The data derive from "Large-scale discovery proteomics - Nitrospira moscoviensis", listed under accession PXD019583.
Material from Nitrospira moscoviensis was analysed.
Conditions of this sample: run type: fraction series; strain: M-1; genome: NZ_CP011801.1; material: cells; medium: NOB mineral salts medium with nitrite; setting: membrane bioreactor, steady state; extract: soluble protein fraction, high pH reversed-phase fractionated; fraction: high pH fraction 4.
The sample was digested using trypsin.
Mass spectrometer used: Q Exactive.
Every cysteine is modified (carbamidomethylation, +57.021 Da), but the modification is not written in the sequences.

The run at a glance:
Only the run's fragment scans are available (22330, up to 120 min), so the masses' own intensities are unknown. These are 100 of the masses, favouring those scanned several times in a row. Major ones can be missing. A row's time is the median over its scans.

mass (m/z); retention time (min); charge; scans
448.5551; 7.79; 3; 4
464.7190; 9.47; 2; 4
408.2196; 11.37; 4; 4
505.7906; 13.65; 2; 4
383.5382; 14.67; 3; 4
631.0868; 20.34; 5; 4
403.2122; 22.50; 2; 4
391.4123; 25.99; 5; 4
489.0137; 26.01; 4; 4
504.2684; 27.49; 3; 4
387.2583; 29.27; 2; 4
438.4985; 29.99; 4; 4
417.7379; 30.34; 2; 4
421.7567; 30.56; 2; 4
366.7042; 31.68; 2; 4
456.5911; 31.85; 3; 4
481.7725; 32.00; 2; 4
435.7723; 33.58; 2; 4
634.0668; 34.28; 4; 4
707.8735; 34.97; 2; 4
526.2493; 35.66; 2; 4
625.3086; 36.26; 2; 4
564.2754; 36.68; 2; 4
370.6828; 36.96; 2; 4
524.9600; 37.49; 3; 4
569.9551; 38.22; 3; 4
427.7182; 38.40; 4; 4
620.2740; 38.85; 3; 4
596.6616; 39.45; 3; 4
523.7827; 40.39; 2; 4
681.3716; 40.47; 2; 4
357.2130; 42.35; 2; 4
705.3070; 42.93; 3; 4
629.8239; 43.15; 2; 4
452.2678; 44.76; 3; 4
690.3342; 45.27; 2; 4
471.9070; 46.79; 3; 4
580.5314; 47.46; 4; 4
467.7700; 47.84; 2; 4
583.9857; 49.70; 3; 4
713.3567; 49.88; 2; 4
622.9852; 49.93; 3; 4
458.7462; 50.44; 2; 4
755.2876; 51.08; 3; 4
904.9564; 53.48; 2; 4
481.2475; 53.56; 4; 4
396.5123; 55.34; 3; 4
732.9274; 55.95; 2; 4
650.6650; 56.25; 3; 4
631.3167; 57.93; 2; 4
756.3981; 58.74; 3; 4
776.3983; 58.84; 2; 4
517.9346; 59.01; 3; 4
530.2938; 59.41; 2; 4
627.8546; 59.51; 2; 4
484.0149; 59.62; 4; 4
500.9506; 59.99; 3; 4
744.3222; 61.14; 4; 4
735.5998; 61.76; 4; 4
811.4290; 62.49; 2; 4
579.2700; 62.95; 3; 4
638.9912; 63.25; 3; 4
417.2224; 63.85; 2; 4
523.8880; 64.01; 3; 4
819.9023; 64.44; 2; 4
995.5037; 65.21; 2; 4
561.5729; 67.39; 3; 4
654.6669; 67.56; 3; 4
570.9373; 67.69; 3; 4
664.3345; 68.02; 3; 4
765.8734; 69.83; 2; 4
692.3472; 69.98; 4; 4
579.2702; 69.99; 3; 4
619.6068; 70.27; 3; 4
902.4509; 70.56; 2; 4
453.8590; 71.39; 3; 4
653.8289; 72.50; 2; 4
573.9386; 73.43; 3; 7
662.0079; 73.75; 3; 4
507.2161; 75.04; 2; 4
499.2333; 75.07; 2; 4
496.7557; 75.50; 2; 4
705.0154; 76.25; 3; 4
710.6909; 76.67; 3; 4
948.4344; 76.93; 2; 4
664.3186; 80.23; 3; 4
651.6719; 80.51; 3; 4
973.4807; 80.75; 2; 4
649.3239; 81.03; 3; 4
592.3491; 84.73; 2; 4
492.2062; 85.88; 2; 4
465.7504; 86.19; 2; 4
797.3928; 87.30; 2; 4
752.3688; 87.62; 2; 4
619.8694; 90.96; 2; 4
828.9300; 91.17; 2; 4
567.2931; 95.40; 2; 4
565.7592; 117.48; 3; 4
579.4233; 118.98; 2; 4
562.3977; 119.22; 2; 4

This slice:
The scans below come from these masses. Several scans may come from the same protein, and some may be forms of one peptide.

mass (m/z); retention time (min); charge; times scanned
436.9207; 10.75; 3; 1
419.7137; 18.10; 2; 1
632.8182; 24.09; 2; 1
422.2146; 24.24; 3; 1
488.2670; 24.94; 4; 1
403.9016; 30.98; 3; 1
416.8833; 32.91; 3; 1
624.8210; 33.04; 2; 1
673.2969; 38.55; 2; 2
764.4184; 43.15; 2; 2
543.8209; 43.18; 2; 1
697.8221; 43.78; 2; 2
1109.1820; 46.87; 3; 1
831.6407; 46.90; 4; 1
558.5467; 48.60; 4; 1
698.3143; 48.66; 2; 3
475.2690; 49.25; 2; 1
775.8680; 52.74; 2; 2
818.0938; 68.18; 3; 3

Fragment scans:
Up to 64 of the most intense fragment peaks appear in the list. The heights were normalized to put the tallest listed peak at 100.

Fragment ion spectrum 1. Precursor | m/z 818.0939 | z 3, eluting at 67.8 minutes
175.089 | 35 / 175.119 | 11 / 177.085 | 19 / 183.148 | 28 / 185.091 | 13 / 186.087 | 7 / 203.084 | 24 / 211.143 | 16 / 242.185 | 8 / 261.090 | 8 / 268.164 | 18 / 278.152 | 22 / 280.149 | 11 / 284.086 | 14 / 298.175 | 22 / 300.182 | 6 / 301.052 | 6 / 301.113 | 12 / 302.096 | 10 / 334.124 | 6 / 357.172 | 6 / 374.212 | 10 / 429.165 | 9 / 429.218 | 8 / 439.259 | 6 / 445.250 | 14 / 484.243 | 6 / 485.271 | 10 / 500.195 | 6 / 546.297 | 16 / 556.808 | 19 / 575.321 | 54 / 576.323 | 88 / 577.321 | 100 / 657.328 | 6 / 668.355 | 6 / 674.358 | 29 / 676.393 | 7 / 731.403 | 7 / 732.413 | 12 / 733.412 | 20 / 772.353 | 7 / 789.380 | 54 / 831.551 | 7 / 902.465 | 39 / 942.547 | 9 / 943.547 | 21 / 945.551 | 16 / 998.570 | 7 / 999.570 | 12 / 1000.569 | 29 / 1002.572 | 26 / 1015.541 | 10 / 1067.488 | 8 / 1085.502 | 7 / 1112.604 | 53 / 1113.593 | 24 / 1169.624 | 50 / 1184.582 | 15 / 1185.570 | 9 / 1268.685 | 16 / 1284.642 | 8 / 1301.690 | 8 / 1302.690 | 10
Ranked matches: {"LKAGDPTDDATVVGPLIDQTAAQR": "99%"}
Interpreted peaks: 175.12 [y1], 374.21 [y3], 445.25 [y4], 546.30 [y5], 674.36 [y6], 789.38 [y7], 902.47 [y8], 1015.54 [y9], 1112.60 [y10], 556.81 [y10++], 1169.62 [y11], 1268.69 [y12], 242.19 [b2], 485.27 [b5], 1085.50 [b11], 1184.58 [b12], 657.33 [y6-NH3], 772.35 [y7-NH3], 1067.49 [b11-H2O], 268.16 [int. GPL], 302.10 [int. DDA], 500.20 [int. PTDDA], 668.36 [int. PLIDQT]

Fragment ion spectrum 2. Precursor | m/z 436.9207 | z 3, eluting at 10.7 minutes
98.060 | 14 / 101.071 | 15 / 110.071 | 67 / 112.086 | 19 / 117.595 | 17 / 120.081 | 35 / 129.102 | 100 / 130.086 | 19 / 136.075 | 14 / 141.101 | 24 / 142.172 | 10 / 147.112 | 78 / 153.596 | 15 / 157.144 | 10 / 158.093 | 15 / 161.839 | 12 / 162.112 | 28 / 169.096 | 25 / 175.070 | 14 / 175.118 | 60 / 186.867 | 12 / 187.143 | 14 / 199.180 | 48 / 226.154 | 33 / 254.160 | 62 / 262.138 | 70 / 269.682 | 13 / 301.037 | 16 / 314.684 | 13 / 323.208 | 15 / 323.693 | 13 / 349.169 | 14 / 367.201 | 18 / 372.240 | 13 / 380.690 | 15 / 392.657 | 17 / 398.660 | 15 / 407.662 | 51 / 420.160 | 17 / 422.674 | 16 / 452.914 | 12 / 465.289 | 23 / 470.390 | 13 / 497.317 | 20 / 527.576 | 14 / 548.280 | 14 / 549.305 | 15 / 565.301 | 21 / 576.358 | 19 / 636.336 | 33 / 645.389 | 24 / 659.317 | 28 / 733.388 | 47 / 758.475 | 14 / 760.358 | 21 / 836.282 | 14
Ranked matches: {"RPPPKPAQVYR": "99%"}
Interpreted peaks: 175.12 [y1], 565.30 [y4], 636.34 [y5], 733.39 [y6], 367.20 [y6++], 254.16 [b2], 576.36 [b5], 158.09 [y1-NH3], 548.28 [y4-NH3], 323.21 [int. PPK], 101.07 [immonium Q], 112.09 [immonium R-NH3], 136.08 [immonium Y]

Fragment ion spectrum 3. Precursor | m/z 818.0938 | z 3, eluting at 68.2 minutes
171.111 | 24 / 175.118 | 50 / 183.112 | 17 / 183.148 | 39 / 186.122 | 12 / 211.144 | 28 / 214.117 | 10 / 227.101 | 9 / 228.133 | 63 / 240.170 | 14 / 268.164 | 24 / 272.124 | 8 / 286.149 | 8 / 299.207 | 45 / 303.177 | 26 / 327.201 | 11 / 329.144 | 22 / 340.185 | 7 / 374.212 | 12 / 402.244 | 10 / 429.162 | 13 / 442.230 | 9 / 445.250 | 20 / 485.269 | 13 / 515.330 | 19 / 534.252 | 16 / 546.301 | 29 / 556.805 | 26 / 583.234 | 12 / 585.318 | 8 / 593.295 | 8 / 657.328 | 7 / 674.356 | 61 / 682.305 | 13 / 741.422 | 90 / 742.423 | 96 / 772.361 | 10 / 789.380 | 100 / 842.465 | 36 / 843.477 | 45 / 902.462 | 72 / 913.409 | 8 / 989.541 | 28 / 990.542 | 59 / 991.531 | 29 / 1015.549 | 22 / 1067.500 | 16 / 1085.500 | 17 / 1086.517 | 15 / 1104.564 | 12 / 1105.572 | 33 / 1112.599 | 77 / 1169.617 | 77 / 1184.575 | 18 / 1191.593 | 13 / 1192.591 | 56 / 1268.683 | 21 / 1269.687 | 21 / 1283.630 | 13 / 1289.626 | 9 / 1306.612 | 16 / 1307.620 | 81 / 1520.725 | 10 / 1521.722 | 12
Same precursor as scan 1 and at about the same time. The peaks in common include that scan's y6, y7, y8, y9, y10, y10++, y11 and y12.
Ranked matches: {"LKAGDPTDDATVVGPLIDQTAAQR": "99%"}
Interpreted peaks: 175.12 [y1], 303.18 [y2], 374.21 [y3], 445.25 [y4], 546.30 [y5], 674.36 [y6], 789.38 [y7], 902.46 [y8], 1015.55 [y9], 1112.60 [y10], 556.81 [y10++], 1169.62 [y11], 585.32 [y11++], 1268.68 [y12], 485.27 [b5], 913.41 [b9], 1085.50 [b11], 1184.58 [b12], 1283.63 [b13], 286.15 [y2-NH3], 657.33 [y6-NH3], 772.36 [y7-NH3], 1067.50 [b11-H2O], 534.25 [b11-H2O++], 183.15 [int. PL-CO], 211.14 [int. PL], 268.16 [int. GPL], 429.16 [int. DPTD], 1269.69 [y12 M+1]

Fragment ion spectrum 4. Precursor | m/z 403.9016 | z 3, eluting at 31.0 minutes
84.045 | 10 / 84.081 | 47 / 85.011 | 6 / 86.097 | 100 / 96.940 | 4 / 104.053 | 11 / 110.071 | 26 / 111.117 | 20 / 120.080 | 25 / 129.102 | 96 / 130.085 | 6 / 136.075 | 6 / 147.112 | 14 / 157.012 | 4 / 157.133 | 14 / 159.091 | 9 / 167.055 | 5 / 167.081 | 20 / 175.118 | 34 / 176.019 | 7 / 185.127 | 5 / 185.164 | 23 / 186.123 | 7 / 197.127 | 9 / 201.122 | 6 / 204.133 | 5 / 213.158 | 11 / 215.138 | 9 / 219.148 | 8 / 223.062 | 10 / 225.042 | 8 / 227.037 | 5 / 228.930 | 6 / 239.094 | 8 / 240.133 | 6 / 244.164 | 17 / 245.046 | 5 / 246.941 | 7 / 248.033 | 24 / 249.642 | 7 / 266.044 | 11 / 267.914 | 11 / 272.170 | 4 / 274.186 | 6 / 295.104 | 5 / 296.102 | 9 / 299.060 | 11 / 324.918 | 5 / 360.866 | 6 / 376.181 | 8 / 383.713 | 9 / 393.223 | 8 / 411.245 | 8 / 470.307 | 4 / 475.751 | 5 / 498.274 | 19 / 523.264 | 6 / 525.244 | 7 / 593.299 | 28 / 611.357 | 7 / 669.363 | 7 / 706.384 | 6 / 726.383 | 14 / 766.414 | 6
Ranked matches: {"LKELDLSHVR": "99%"}
Interpreted peaks: 175.12 [y1], 274.19 [y2], 411.25 [y3], 498.27 [y4], 249.64 [y4++], 611.36 [y5], 726.38 [y6], 475.75 [y8-H2O++], 84.05 [immonium E-H2O], 84.08 [immonium K-NH3], 86.10 [immonium L/I], 110.07 [immonium H]

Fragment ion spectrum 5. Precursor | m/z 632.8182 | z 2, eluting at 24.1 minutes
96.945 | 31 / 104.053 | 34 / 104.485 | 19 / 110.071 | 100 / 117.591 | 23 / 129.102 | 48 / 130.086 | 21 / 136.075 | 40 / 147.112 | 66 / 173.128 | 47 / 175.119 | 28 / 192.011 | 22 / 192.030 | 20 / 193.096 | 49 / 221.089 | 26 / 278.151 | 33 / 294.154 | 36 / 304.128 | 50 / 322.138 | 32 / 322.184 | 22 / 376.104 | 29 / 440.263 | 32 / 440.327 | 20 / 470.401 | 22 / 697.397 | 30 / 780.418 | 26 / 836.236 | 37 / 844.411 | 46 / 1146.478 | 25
Ranked matches: {"GYTVM[Oxidation]ASVGHVK": "90%"}
Interpreted peaks: 147.11 [y1], 440.26 [y4], 697.40 [y7], 221.09 [b2], 322.14 [b3], 129.10 [y1-H2O], 130.09 [y1-NH3], 304.13 [b3-H2O], 193.10 [a2], 294.15 [int. VGH], 104.05 [immonium M], 110.07 [immonium H], 136.08 [immonium Y]

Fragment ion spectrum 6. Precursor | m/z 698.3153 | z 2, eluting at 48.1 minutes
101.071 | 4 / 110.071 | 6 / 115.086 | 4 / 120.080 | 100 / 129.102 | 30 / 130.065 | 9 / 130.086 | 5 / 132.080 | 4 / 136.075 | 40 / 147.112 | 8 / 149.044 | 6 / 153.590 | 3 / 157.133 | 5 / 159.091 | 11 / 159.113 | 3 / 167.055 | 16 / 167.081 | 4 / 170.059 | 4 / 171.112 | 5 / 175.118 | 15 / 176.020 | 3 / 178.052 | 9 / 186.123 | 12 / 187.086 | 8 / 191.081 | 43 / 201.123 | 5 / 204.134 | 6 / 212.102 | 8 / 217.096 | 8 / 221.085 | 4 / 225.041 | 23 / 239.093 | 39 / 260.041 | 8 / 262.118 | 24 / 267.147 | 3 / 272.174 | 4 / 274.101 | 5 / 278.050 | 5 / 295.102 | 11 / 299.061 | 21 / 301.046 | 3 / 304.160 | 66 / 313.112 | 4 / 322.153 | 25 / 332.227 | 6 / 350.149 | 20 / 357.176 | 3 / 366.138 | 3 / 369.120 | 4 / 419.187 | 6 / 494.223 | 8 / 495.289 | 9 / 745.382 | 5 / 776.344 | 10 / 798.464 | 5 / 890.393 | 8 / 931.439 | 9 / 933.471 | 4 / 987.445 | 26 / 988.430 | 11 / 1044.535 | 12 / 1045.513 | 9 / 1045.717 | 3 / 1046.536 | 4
Ranked matches: {"GGFFPNGGGSVN[Deamidated]ER": "99%"}
Interpreted peaks: 175.12 [y1], 304.16 [y2], 419.19 [y3], 776.34 [y8], 890.39 [y9], 987.45 [y10], 494.22 [y10++], 262.12 [b3], 120.08 [immonium F]

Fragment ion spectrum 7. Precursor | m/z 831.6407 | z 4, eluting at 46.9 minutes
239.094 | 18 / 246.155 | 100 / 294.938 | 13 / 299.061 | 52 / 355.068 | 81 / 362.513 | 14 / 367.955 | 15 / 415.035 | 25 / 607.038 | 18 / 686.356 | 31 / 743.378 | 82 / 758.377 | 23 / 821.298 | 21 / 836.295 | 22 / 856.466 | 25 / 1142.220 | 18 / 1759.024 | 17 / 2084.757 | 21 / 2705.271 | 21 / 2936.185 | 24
Ranked matches: {"AIRSEGGSPGDTGPTCTPVPAAGGNCLGPTQGGAR": "60%", "none of these": "40%"}
Interpreted peaks: 246.16 [y2], 686.36 [y7], 743.38 [y8], 856.47 [y9], 758.38 [b8]

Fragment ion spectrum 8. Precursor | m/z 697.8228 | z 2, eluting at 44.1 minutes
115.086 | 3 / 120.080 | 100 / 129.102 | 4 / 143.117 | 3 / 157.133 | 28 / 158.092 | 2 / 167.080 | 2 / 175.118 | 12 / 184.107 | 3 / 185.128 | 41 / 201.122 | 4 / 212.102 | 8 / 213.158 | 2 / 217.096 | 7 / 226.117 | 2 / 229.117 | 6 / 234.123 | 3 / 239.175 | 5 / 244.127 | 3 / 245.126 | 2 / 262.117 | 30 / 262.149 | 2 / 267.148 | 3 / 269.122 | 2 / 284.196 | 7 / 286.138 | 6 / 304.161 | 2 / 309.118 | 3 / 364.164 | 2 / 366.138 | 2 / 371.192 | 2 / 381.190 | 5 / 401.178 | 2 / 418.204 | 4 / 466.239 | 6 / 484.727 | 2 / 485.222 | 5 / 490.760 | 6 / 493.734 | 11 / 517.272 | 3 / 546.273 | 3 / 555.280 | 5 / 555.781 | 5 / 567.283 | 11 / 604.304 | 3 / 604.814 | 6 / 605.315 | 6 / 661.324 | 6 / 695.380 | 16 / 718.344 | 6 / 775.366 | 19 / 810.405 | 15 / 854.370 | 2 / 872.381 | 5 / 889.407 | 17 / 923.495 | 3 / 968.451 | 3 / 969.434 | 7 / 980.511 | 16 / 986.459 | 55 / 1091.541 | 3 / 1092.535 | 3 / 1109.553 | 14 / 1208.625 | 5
Compared with scan 6, this peptide measures about 0.98 Da lighter. Recurring here: that scan's b3, y1 and y2. Moved by the same mass, divided by the ion's charge: that scan's y3 to 418.20, y8 to 775.37, y9 to 889.41, y10 to 986.46, y10++ to 493.73.
Ranked matches: {"GGFFPNGGGSVNER": "99%"}
Interpreted peaks: 175.12 [y1], 304.16 [y2], 418.20 [y3], 517.27 [y4], 604.30 [y5], 661.32 [y6], 718.34 [y7], 775.37 [y8], 889.41 [y9], 986.46 [y10], 493.73 [y10++], 262.12 [b3], 158.09 [y1-NH3], 401.18 [y3-NH3], 872.38 [y9-NH3], 968.45 [y10-H2O], 969.43 [y10-NH3], 484.73 [y10-H2O++], 485.22 [y10-NH3++], 234.12 [a3], 184.11 [int. PN-CO], 212.10 [int. PN], 226.12 [int. GSV-H2O], 244.13 [int. GSV], 245.13 [int. FP], 269.12 [int. PNG], 120.08 [immonium F]
Apparently also in the isolation window: ALVEGIDKTGFSR, charge 2, m/z 696.88; its peaks: 185.13 [b2], 262.15 [y2], 284.20 [b3], 466.24 [y4], 567.28 [y5], 695.38 [y6], 810.41 [y7], 923.50 [y8], 980.51 [y9], 1109.55 [y10], 1208.63 [y11]

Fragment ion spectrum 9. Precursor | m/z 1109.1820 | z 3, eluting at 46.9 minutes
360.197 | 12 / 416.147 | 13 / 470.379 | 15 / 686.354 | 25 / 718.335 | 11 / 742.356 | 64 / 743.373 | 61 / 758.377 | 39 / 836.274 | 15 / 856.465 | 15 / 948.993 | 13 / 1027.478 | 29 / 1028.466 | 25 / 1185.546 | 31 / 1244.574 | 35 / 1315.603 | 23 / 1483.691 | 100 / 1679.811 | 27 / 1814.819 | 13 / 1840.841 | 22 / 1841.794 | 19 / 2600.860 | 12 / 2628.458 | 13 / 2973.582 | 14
Ranked matches: {"AIRSEGGSPGDTGPTCTPVPAAGGNCLGPTQGGAR at M+2": "90%"}
Interpreted peaks: 360.20 [y4], 686.35 [y7], 743.37 [y8], 856.47 [y9], 1244.57 [y13], 1315.60 [y14], 1483.69 [y16], 742.36 [y16++], 1679.81 [y18], 758.38 [b8], 1027.48 [b11], 1185.55 [b13], 1840.84 [b19]

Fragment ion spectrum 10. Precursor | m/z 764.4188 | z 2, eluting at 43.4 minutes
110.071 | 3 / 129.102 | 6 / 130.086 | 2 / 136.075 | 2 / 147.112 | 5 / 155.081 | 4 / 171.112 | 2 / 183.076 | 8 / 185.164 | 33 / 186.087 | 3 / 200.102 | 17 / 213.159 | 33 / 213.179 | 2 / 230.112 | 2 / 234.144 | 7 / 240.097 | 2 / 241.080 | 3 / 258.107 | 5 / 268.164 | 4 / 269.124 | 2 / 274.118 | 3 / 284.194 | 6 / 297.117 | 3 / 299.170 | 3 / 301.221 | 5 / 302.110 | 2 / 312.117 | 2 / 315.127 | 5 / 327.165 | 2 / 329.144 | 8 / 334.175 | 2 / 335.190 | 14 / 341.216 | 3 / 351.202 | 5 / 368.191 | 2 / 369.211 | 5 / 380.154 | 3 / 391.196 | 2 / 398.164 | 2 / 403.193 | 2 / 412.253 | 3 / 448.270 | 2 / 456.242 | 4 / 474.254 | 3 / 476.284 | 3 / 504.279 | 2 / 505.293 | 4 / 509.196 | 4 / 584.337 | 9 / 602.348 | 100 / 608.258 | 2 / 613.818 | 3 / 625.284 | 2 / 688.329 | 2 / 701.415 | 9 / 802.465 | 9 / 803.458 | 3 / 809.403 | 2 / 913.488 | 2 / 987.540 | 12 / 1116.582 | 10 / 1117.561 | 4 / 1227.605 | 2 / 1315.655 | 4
Ranked matches: {"LVAQEGQTVPGLTSK": "99%"}
Interpreted peaks: 147.11 [y1], 234.14 [y2], 335.19 [y3], 448.27 [y4], 505.29 [y5], 602.35 [y6], 701.42 [y7], 802.47 [y8], 987.54 [y10], 1116.58 [y11], 213.16 [b2], 284.19 [b3], 412.25 [b4], 129.10 [y1-H2O], 130.09 [y1-NH3], 584.34 [y6-H2O], 913.49 [y9-NH3], 1227.61 [y12-NH3], 613.82 [y12-H2O++], 809.40 [b8-H2O], 185.16 [a2], 155.08 [int. PG], 171.11 [int. VA], 186.09 [int. GQ], 200.10 [int. AQ], 230.11 [int. QT], 240.10 [int. QE-H2O], 258.11 [int. QE], 268.16 [int. PGL], 297.12 [int. QEG-H2O], 299.17 [int. VAQ], 315.13 [int. QEG], 329.14 [int. AQE], 369.21 [int. PGLT], 456.24 [int. PGLTS]

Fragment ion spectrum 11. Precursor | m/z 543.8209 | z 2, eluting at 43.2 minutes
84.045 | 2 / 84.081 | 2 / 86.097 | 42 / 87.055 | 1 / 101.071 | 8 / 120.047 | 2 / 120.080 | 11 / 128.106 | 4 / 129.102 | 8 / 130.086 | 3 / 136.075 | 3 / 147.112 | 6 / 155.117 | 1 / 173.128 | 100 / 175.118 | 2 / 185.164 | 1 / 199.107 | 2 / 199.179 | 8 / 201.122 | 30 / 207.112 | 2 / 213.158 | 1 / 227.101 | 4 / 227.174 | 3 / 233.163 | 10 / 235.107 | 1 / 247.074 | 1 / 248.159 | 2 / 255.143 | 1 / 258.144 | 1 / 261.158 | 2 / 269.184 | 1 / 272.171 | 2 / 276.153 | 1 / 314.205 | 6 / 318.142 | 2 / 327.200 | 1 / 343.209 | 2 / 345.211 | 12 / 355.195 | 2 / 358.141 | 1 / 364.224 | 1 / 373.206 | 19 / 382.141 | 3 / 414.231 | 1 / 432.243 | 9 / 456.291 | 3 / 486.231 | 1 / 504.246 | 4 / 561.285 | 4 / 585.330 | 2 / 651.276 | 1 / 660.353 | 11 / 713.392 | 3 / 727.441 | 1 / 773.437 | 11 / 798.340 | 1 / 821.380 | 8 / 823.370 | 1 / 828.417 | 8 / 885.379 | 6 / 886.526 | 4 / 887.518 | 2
Ranked matches: {"SLIIVESPTK": "99%"}
Interpreted peaks: 147.11 [y1], 248.16 [y2], 345.21 [y3], 432.24 [y4], 561.29 [y5], 660.35 [y6], 773.44 [y7], 886.53 [y8], 201.12 [b2], 314.21 [b3], 129.10 [y1-H2O], 130.09 [y1-NH3], 327.20 [y3-H2O], 414.23 [y4-H2O], 173.13 [a2], 185.16 [int. IV-CO], 199.11 [int. PT], 199.18 [int. LI-CO], 213.16 [int. IV], 227.17 [int. LI], 84.05 [immonium E-H2O], 84.08 [immonium K-NH3], 86.10 [immonium L/I]
Apparently also in the isolation window: FIDQELAPR, charge 2, m/z 544.79; its peaks: 175.12 [y1], 261.16 [b2], 272.17 [y2], 343.21 [y3], 456.29 [y4], 585.33 [y5], 713.39 [y6], 828.42 [y7]

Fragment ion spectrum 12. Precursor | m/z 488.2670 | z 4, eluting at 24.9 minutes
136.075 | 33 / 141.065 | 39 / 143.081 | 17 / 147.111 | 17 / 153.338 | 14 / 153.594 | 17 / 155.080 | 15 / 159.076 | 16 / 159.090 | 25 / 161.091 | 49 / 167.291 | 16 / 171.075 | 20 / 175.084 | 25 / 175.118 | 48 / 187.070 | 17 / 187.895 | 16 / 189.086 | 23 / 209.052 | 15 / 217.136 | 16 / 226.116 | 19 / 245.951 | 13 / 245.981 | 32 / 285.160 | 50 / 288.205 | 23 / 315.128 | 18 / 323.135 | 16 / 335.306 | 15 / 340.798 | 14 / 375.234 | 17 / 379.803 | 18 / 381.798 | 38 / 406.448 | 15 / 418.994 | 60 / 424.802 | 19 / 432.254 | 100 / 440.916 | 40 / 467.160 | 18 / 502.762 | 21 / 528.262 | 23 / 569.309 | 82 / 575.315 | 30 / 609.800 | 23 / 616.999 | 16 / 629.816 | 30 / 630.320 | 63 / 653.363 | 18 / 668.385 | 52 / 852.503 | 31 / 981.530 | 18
Ranked matches: {"TSAVRDPNKEALVHGSIR": "99%"}
Interpreted peaks: 175.12 [y1], 288.21 [y2], 375.23 [y3], 432.25 [y4], 569.31 [y5], 285.16 [y5++], 668.39 [y6], 852.50 [y8], 981.53 [y9], 440.92 [y12+++], 617.00 [y17+++], 189.09 [b2], 630.32 [b6], 171.08 [b2-H2O], 161.09 [a2], 141.07 [int. SA-H2O], 159.08 [int. SA], 653.36 [int. PNKEAL]

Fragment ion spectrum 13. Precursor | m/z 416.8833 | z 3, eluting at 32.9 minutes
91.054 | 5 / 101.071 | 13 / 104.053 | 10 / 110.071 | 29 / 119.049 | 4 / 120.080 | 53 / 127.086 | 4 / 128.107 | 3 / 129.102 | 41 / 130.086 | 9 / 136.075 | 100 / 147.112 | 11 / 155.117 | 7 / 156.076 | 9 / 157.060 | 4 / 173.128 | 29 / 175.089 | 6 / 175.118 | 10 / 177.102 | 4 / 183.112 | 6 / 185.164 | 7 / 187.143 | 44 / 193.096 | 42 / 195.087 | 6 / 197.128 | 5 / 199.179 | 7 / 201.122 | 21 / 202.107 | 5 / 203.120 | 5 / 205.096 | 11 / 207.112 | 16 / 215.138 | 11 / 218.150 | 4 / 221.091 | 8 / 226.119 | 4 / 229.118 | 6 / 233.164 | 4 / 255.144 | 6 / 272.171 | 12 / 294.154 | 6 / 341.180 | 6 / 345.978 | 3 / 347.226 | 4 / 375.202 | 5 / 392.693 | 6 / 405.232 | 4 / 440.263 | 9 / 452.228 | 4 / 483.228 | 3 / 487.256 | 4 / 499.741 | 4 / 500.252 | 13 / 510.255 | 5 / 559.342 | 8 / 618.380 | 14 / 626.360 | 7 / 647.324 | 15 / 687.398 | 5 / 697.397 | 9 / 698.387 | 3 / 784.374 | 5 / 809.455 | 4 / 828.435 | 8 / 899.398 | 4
Relative to scan 5, the neutral mass is about 15.99 Da lighter. The peaks in common include scan 5's b2, y1, y4 and y7.
Ranked matches: {"GYTVMASVGHVK": "99%"}
Interpreted peaks: 147.11 [y1], 440.26 [y4], 626.36 [y6], 697.40 [y7], 828.44 [y8], 221.09 [b2], 129.10 [y1-H2O], 130.09 [y1-NH3], 193.10 [a2], 294.15 [int. VGH], 104.05 [immonium M], 110.07 [immonium H], 136.08 [immonium Y]

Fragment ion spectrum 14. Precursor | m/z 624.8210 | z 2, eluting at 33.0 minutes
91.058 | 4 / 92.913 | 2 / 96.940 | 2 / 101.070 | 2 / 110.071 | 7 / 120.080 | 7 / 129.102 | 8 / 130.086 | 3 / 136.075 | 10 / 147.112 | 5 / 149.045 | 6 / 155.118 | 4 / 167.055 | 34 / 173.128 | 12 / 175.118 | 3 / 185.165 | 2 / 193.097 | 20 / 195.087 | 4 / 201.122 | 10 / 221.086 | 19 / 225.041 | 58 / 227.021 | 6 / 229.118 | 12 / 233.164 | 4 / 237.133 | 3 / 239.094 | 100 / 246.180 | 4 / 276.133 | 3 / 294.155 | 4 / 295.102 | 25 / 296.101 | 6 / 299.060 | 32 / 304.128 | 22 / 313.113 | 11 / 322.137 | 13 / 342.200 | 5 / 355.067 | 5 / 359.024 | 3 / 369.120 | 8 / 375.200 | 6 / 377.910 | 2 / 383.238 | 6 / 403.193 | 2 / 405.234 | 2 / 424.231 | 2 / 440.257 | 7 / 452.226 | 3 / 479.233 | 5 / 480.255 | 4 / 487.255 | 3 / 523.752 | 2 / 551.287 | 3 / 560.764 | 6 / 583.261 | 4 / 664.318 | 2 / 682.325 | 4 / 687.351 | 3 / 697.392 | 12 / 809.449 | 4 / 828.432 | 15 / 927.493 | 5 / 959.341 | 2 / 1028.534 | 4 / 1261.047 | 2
Same neutral mass as scan 13, at another charge and at about the same time. The peaks in common include that scan's b2, y1, y4, y7 and y8.
Ranked matches: {"GYTVMASVGHVK": "99%"}
Interpreted peaks: 147.11 [y1], 246.18 [y2], 383.24 [y3], 440.26 [y4], 697.39 [y7], 828.43 [y8], 927.49 [y9], 1028.53 [y10], 221.09 [b2], 322.14 [b3], 129.10 [y1-H2O], 130.09 [y1-NH3], 304.13 [b3-H2O], 403.19 [b4-H2O], 193.10 [a2], 294.16 [int. VGH], 110.07 [immonium H], 136.08 [immonium Y]

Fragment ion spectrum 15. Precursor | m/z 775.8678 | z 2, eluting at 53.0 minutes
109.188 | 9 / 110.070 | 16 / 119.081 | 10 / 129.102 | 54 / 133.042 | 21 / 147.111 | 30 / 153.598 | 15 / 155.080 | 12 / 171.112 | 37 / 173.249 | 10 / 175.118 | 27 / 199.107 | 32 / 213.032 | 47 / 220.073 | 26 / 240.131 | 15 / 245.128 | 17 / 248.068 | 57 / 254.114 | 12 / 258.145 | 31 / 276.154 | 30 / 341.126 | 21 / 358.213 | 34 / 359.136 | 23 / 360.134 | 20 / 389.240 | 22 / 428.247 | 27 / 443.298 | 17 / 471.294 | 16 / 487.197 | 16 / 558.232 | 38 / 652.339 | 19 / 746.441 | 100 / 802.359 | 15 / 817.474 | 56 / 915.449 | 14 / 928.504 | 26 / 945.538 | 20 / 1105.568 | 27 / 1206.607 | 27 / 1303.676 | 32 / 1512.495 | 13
Ranked matches: {"SCPTCQAPFLIEK": "99%"}
Interpreted peaks: 147.11 [y1], 276.15 [y2], 389.24 [y3], 746.44 [y6], 817.47 [y7], 945.54 [y8], 1105.57 [y9], 1206.61 [y10], 1303.68 [y11], 652.34 [y11++], 248.07 [b2], 129.10 [y1-H2O], 258.15 [y2-H2O], 928.50 [y8-NH3], 220.07 [a2], 171.11 [int. PT-CO], 199.11 [int. PT], 245.13 [int. PF], 341.13 [int. CPT-H2O], 358.21 [int. PFL], 359.14 [int. CPT], 360.13 [int. CQA], 471.29 [int. PFLI], 487.20 [int. PTCQ], 558.23 [int. PTCQA], 133.04 [immonium C(cam)]

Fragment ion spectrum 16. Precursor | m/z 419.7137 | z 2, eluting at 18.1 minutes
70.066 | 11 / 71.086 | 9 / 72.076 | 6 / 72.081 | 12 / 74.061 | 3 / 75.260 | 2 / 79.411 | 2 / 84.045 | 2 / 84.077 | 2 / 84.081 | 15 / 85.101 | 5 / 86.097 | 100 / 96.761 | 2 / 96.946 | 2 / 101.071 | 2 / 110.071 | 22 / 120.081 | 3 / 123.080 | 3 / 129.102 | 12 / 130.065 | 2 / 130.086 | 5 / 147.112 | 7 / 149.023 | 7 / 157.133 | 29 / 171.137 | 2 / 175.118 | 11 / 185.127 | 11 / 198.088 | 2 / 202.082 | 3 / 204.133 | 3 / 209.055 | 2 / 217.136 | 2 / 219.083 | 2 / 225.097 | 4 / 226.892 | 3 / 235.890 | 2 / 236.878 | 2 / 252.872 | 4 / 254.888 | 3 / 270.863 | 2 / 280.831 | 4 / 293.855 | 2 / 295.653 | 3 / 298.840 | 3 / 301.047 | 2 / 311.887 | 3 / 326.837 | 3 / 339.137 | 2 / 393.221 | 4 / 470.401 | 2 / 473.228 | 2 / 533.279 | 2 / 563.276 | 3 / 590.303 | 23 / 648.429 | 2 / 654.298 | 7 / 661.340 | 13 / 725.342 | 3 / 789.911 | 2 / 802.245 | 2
Ranked matches: {"LAGGM[Oxidation]AFR": "98%"}
Interpreted peaks: 175.12 [y1], 393.22 [y3], 654.30 [y6], 725.34 [y7], 185.13 [b2], 533.28 [y5-CH4SO], 590.30 [y6-CH4SO], 661.34 [y7-CH4SO], 157.13 [a2], 86.10 [immonium L/I], 120.08 [immonium F]

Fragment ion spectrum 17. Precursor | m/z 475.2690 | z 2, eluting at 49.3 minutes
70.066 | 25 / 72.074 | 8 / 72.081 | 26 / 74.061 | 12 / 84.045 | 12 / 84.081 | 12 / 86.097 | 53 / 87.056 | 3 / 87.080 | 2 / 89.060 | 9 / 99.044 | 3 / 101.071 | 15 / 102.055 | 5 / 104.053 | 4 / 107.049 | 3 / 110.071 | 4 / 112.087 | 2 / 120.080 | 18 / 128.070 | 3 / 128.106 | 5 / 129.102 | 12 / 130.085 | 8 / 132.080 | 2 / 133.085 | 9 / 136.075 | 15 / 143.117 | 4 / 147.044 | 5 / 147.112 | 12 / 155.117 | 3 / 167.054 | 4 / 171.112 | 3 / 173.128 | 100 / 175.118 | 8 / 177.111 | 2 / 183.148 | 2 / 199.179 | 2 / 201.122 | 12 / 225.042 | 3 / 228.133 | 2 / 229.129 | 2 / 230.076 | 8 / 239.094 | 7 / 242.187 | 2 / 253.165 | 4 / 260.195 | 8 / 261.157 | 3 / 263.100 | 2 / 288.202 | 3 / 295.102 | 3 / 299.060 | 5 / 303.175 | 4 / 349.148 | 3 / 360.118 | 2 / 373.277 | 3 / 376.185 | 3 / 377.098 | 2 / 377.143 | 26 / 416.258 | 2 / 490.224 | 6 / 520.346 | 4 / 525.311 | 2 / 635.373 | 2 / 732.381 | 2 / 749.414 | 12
Ranked matches: {"TVNDFLLK": "99%"}
Interpreted peaks: 147.11 [y1], 260.20 [y2], 373.28 [y3], 520.35 [y4], 635.37 [y5], 749.41 [y6], 201.12 [b2], 129.10 [y1-H2O], 130.09 [y1-NH3], 242.19 [y2-H2O], 732.38 [y6-NH3], 74.06 [a1], 173.13 [a2], 230.08 [int. ND], 261.16 [int. FL], 263.10 [int. DF], 376.19 [int. DFL], 377.14 [int. NDF], 490.22 [int. NDFL], 72.08 [immonium V], 84.08 [immonium K-NH3], 86.10 [immonium L/I], 87.06 [immonium N], 120.08 [immonium F]

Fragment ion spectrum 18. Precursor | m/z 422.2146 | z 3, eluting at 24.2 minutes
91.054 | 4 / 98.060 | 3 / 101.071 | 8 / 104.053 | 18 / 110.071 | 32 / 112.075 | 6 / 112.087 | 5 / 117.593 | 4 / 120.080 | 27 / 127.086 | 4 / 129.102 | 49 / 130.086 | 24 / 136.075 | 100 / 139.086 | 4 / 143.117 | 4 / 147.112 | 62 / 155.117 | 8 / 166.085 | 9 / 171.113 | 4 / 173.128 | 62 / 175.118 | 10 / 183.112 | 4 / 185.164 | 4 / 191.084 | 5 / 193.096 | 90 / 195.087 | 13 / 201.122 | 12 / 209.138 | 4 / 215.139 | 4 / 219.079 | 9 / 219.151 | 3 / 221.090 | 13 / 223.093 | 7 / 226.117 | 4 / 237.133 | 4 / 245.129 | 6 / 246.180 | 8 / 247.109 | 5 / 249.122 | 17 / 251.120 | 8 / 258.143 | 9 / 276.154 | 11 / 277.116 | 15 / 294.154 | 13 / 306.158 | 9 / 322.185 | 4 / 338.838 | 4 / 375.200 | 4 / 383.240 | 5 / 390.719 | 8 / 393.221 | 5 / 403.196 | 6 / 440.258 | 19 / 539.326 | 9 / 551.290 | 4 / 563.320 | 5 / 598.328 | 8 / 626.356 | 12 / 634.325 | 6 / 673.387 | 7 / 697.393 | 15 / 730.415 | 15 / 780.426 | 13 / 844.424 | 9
Same neutral mass as scan 5, at another charge and at about the same time. Recurring here: that scan's b2, y1, y4 and y7.
Ranked matches: {"GYTVM[Oxidation]ASVGHVK": "99%"}
Interpreted peaks: 147.11 [y1], 246.18 [y2], 383.24 [y3], 440.26 [y4], 539.33 [y5], 626.36 [y6], 697.39 [y7], 844.42 [y8], 221.09 [b2], 129.10 [y1-H2O], 130.09 [y1-NH3], 780.43 [y8-CH4SO], 403.20 [b4-H2O], 193.10 [a2], 173.13 [int. TV-CO], 183.11 [int. TV-H2O], 191.08 [int. M[Oxidation]A-CO], 195.09 [int. GH], 201.12 [int. TV], 209.14 [int. HV-CO], 219.08 [int. M[Oxidation]A], 237.13 [int. HV], 247.11 [int. VM[Oxidation]], 258.14 [int. ASV], 294.15 [int. VGH], 393.22 [int. VGHV], 104.05 [immonium M], 110.07 [immonium H], 136.08 [immonium Y]

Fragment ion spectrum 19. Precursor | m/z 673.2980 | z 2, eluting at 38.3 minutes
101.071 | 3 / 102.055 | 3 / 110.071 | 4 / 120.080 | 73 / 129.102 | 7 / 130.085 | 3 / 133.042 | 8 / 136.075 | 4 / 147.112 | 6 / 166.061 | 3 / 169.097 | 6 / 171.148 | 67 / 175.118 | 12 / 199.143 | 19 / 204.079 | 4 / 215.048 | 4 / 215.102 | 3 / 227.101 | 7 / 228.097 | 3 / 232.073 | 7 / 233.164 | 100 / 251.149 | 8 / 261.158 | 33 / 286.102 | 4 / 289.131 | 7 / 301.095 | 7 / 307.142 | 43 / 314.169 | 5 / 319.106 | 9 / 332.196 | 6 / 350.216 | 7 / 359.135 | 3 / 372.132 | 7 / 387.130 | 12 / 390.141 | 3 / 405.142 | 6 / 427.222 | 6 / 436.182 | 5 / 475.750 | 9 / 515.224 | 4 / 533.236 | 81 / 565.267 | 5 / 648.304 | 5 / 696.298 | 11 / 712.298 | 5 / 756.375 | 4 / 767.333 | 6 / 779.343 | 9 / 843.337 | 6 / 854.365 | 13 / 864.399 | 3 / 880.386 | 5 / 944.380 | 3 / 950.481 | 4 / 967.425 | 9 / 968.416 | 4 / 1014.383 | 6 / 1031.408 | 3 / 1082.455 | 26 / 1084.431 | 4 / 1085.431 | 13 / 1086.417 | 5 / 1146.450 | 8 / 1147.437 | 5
Ranked matches: {"FIACSAYPECK": "99%"}
Interpreted peaks: 147.11 [y1], 307.14 [y2], 436.18 [y3], 533.24 [y4], 696.30 [y5], 767.33 [y6], 854.37 [y7], 1085.43 [y9], 261.16 [b2], 332.20 [b3], 129.10 [y1-H2O], 130.09 [y1-NH3], 289.13 [y2-H2O], 515.22 [y4-H2O], 233.16 [a2], 204.08 [int. AC-CO], 227.10 [int. PE], 232.07 [int. AC], 301.10 [int. ACS-H2O], 319.11 [int. ACS], 387.13 [int. PEC], 390.14 [int. ACSA], 102.06 [immonium E], 120.08 [immonium F], 133.04 [immonium C(cam)], 136.08 [immonium Y]

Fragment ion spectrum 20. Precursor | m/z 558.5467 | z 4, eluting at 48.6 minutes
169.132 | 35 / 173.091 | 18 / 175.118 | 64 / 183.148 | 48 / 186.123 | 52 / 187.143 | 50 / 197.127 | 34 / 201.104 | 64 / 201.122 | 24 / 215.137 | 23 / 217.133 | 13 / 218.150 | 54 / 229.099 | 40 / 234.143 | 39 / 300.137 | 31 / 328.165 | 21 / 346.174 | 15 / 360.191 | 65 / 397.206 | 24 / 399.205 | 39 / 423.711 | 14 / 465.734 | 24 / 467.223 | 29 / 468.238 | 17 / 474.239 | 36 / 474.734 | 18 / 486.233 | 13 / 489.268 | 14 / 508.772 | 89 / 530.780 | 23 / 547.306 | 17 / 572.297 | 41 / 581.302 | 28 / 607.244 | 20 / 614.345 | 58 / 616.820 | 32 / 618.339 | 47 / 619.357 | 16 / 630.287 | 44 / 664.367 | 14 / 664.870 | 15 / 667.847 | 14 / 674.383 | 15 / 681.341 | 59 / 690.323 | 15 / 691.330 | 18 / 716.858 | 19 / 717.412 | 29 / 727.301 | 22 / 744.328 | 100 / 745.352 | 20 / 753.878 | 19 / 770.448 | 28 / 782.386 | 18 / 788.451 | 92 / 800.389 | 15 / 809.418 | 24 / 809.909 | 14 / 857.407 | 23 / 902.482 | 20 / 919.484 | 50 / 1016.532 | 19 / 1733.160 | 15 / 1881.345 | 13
Ranked matches: {"RRDEFAATITAEAGKPIADAK": "99%"}
Interpreted peaks: 218.15 [y2], 614.35 [y6], 902.48 [y18++], 423.71 [b7++], 474.24 [b8++], 530.78 [b9++], 581.30 [b10++], 616.82 [b11++], 681.34 [b12++], 716.86 [b13++], 809.42 [b15++], 572.30 [b16+++], 201.12 [y2-NH3], 397.21 [int. PIAD]
Apparently also in the isolation window: ESGKPFTAINYYER, charge 3, m/z 558.94; its peaks: 175.12 [y1], 467.22 [y3], 630.29 [y4], 744.33 [y5], 857.41 [y6]

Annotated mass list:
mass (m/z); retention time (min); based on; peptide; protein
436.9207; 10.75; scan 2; RPPPKPAQVYR; CBS domain-containing protein (A0A0K2G9D0)
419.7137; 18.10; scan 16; LAGGM[Oxidation]AFR; Uncharacterized protein (A0A0K2G9Z6)
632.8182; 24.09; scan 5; GYTVM[Oxidation]ASVGHVK; topA
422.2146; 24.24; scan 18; GYTVM[Oxidation]ASVGHVK; topA
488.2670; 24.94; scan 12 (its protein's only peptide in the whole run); TSAVRDPNKEALVHGSIR; fadD (rests on one peptide)
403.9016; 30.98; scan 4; LKELDLSHVR; CBS domain-containing protein (A0A0K2G9D0)
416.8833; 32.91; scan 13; GYTVMASVGHVK; topA
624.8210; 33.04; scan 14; GYTVMASVGHVK; topA
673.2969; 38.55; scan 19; FIACSAYPECK; topA
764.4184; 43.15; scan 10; LVAQEGQTVPGLTSK; topA
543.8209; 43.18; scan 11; SLIIVESPTK; topA
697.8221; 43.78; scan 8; GGFFPNGGGSVNER; Uncharacterized protein (A0A0K2G9Z6)
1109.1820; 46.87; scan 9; AIRSEGGSPGDTGPTCTPVPAAGGNCLGPTQGGAR at M+2; Uncharacterized protein (A0A0K2G9Z6)
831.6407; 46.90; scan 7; AIRSEGGSPGDTGPTCTPVPAAGGNCLGPTQGGAR (uncertain); Uncharacterized protein (A0A0K2G9Z6), if the peptide is right
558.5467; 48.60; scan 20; RRDEFAATITAEAGKPIADAK; NAD-dependent aldehyde dehydrogenase (A0A0K2GIB6)
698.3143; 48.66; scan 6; GGFFPNGGGSVN[Deamidated]ER; Uncharacterized protein (A0A0K2G9Z6)
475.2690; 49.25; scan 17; TVNDFLLK; topA
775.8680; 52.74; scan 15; SCPTCQAPFLIEK; topA
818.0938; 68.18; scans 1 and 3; LKAGDPTDDATVVGPLIDQTAAQR; NAD-dependent aldehyde dehydrogenase (A0A0K2GIB6)

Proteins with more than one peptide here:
- Scans 1, 3 and 20: 2 peptides of NAD-dependent aldehyde dehydrogenase (NITMOv2_4299, A0A0K2GIB6). These scans cover residues 78-98 and 309-332 of its 480 residues.
- Scans 2 and 4: 2 peptides of CBS domain-containing protein (NITMOv2_1028, A0A0K2G9D0). These scans cover residues 54-63 and 780-790 of its 885 residues.
- Scans 5, 10, 11, 13, 14, 15, 17, 18 and 19: 6 peptides of DNA topoisomerase 1 (topA, A0A0K2G8P4). These scans cover residues 4-13, 24-35, 467-481, 539-546, 684-694 and 746-758 of its 780 residues.
- Scans 6, 8, 9 and 16: 3 peptides of Uncharacterized protein (NITMOv2_1266, A0A0K2G9Z6). These scans cover residues 159-172, 203-237 and 293-300 of its 322 residues. Scan 7 may belong here too.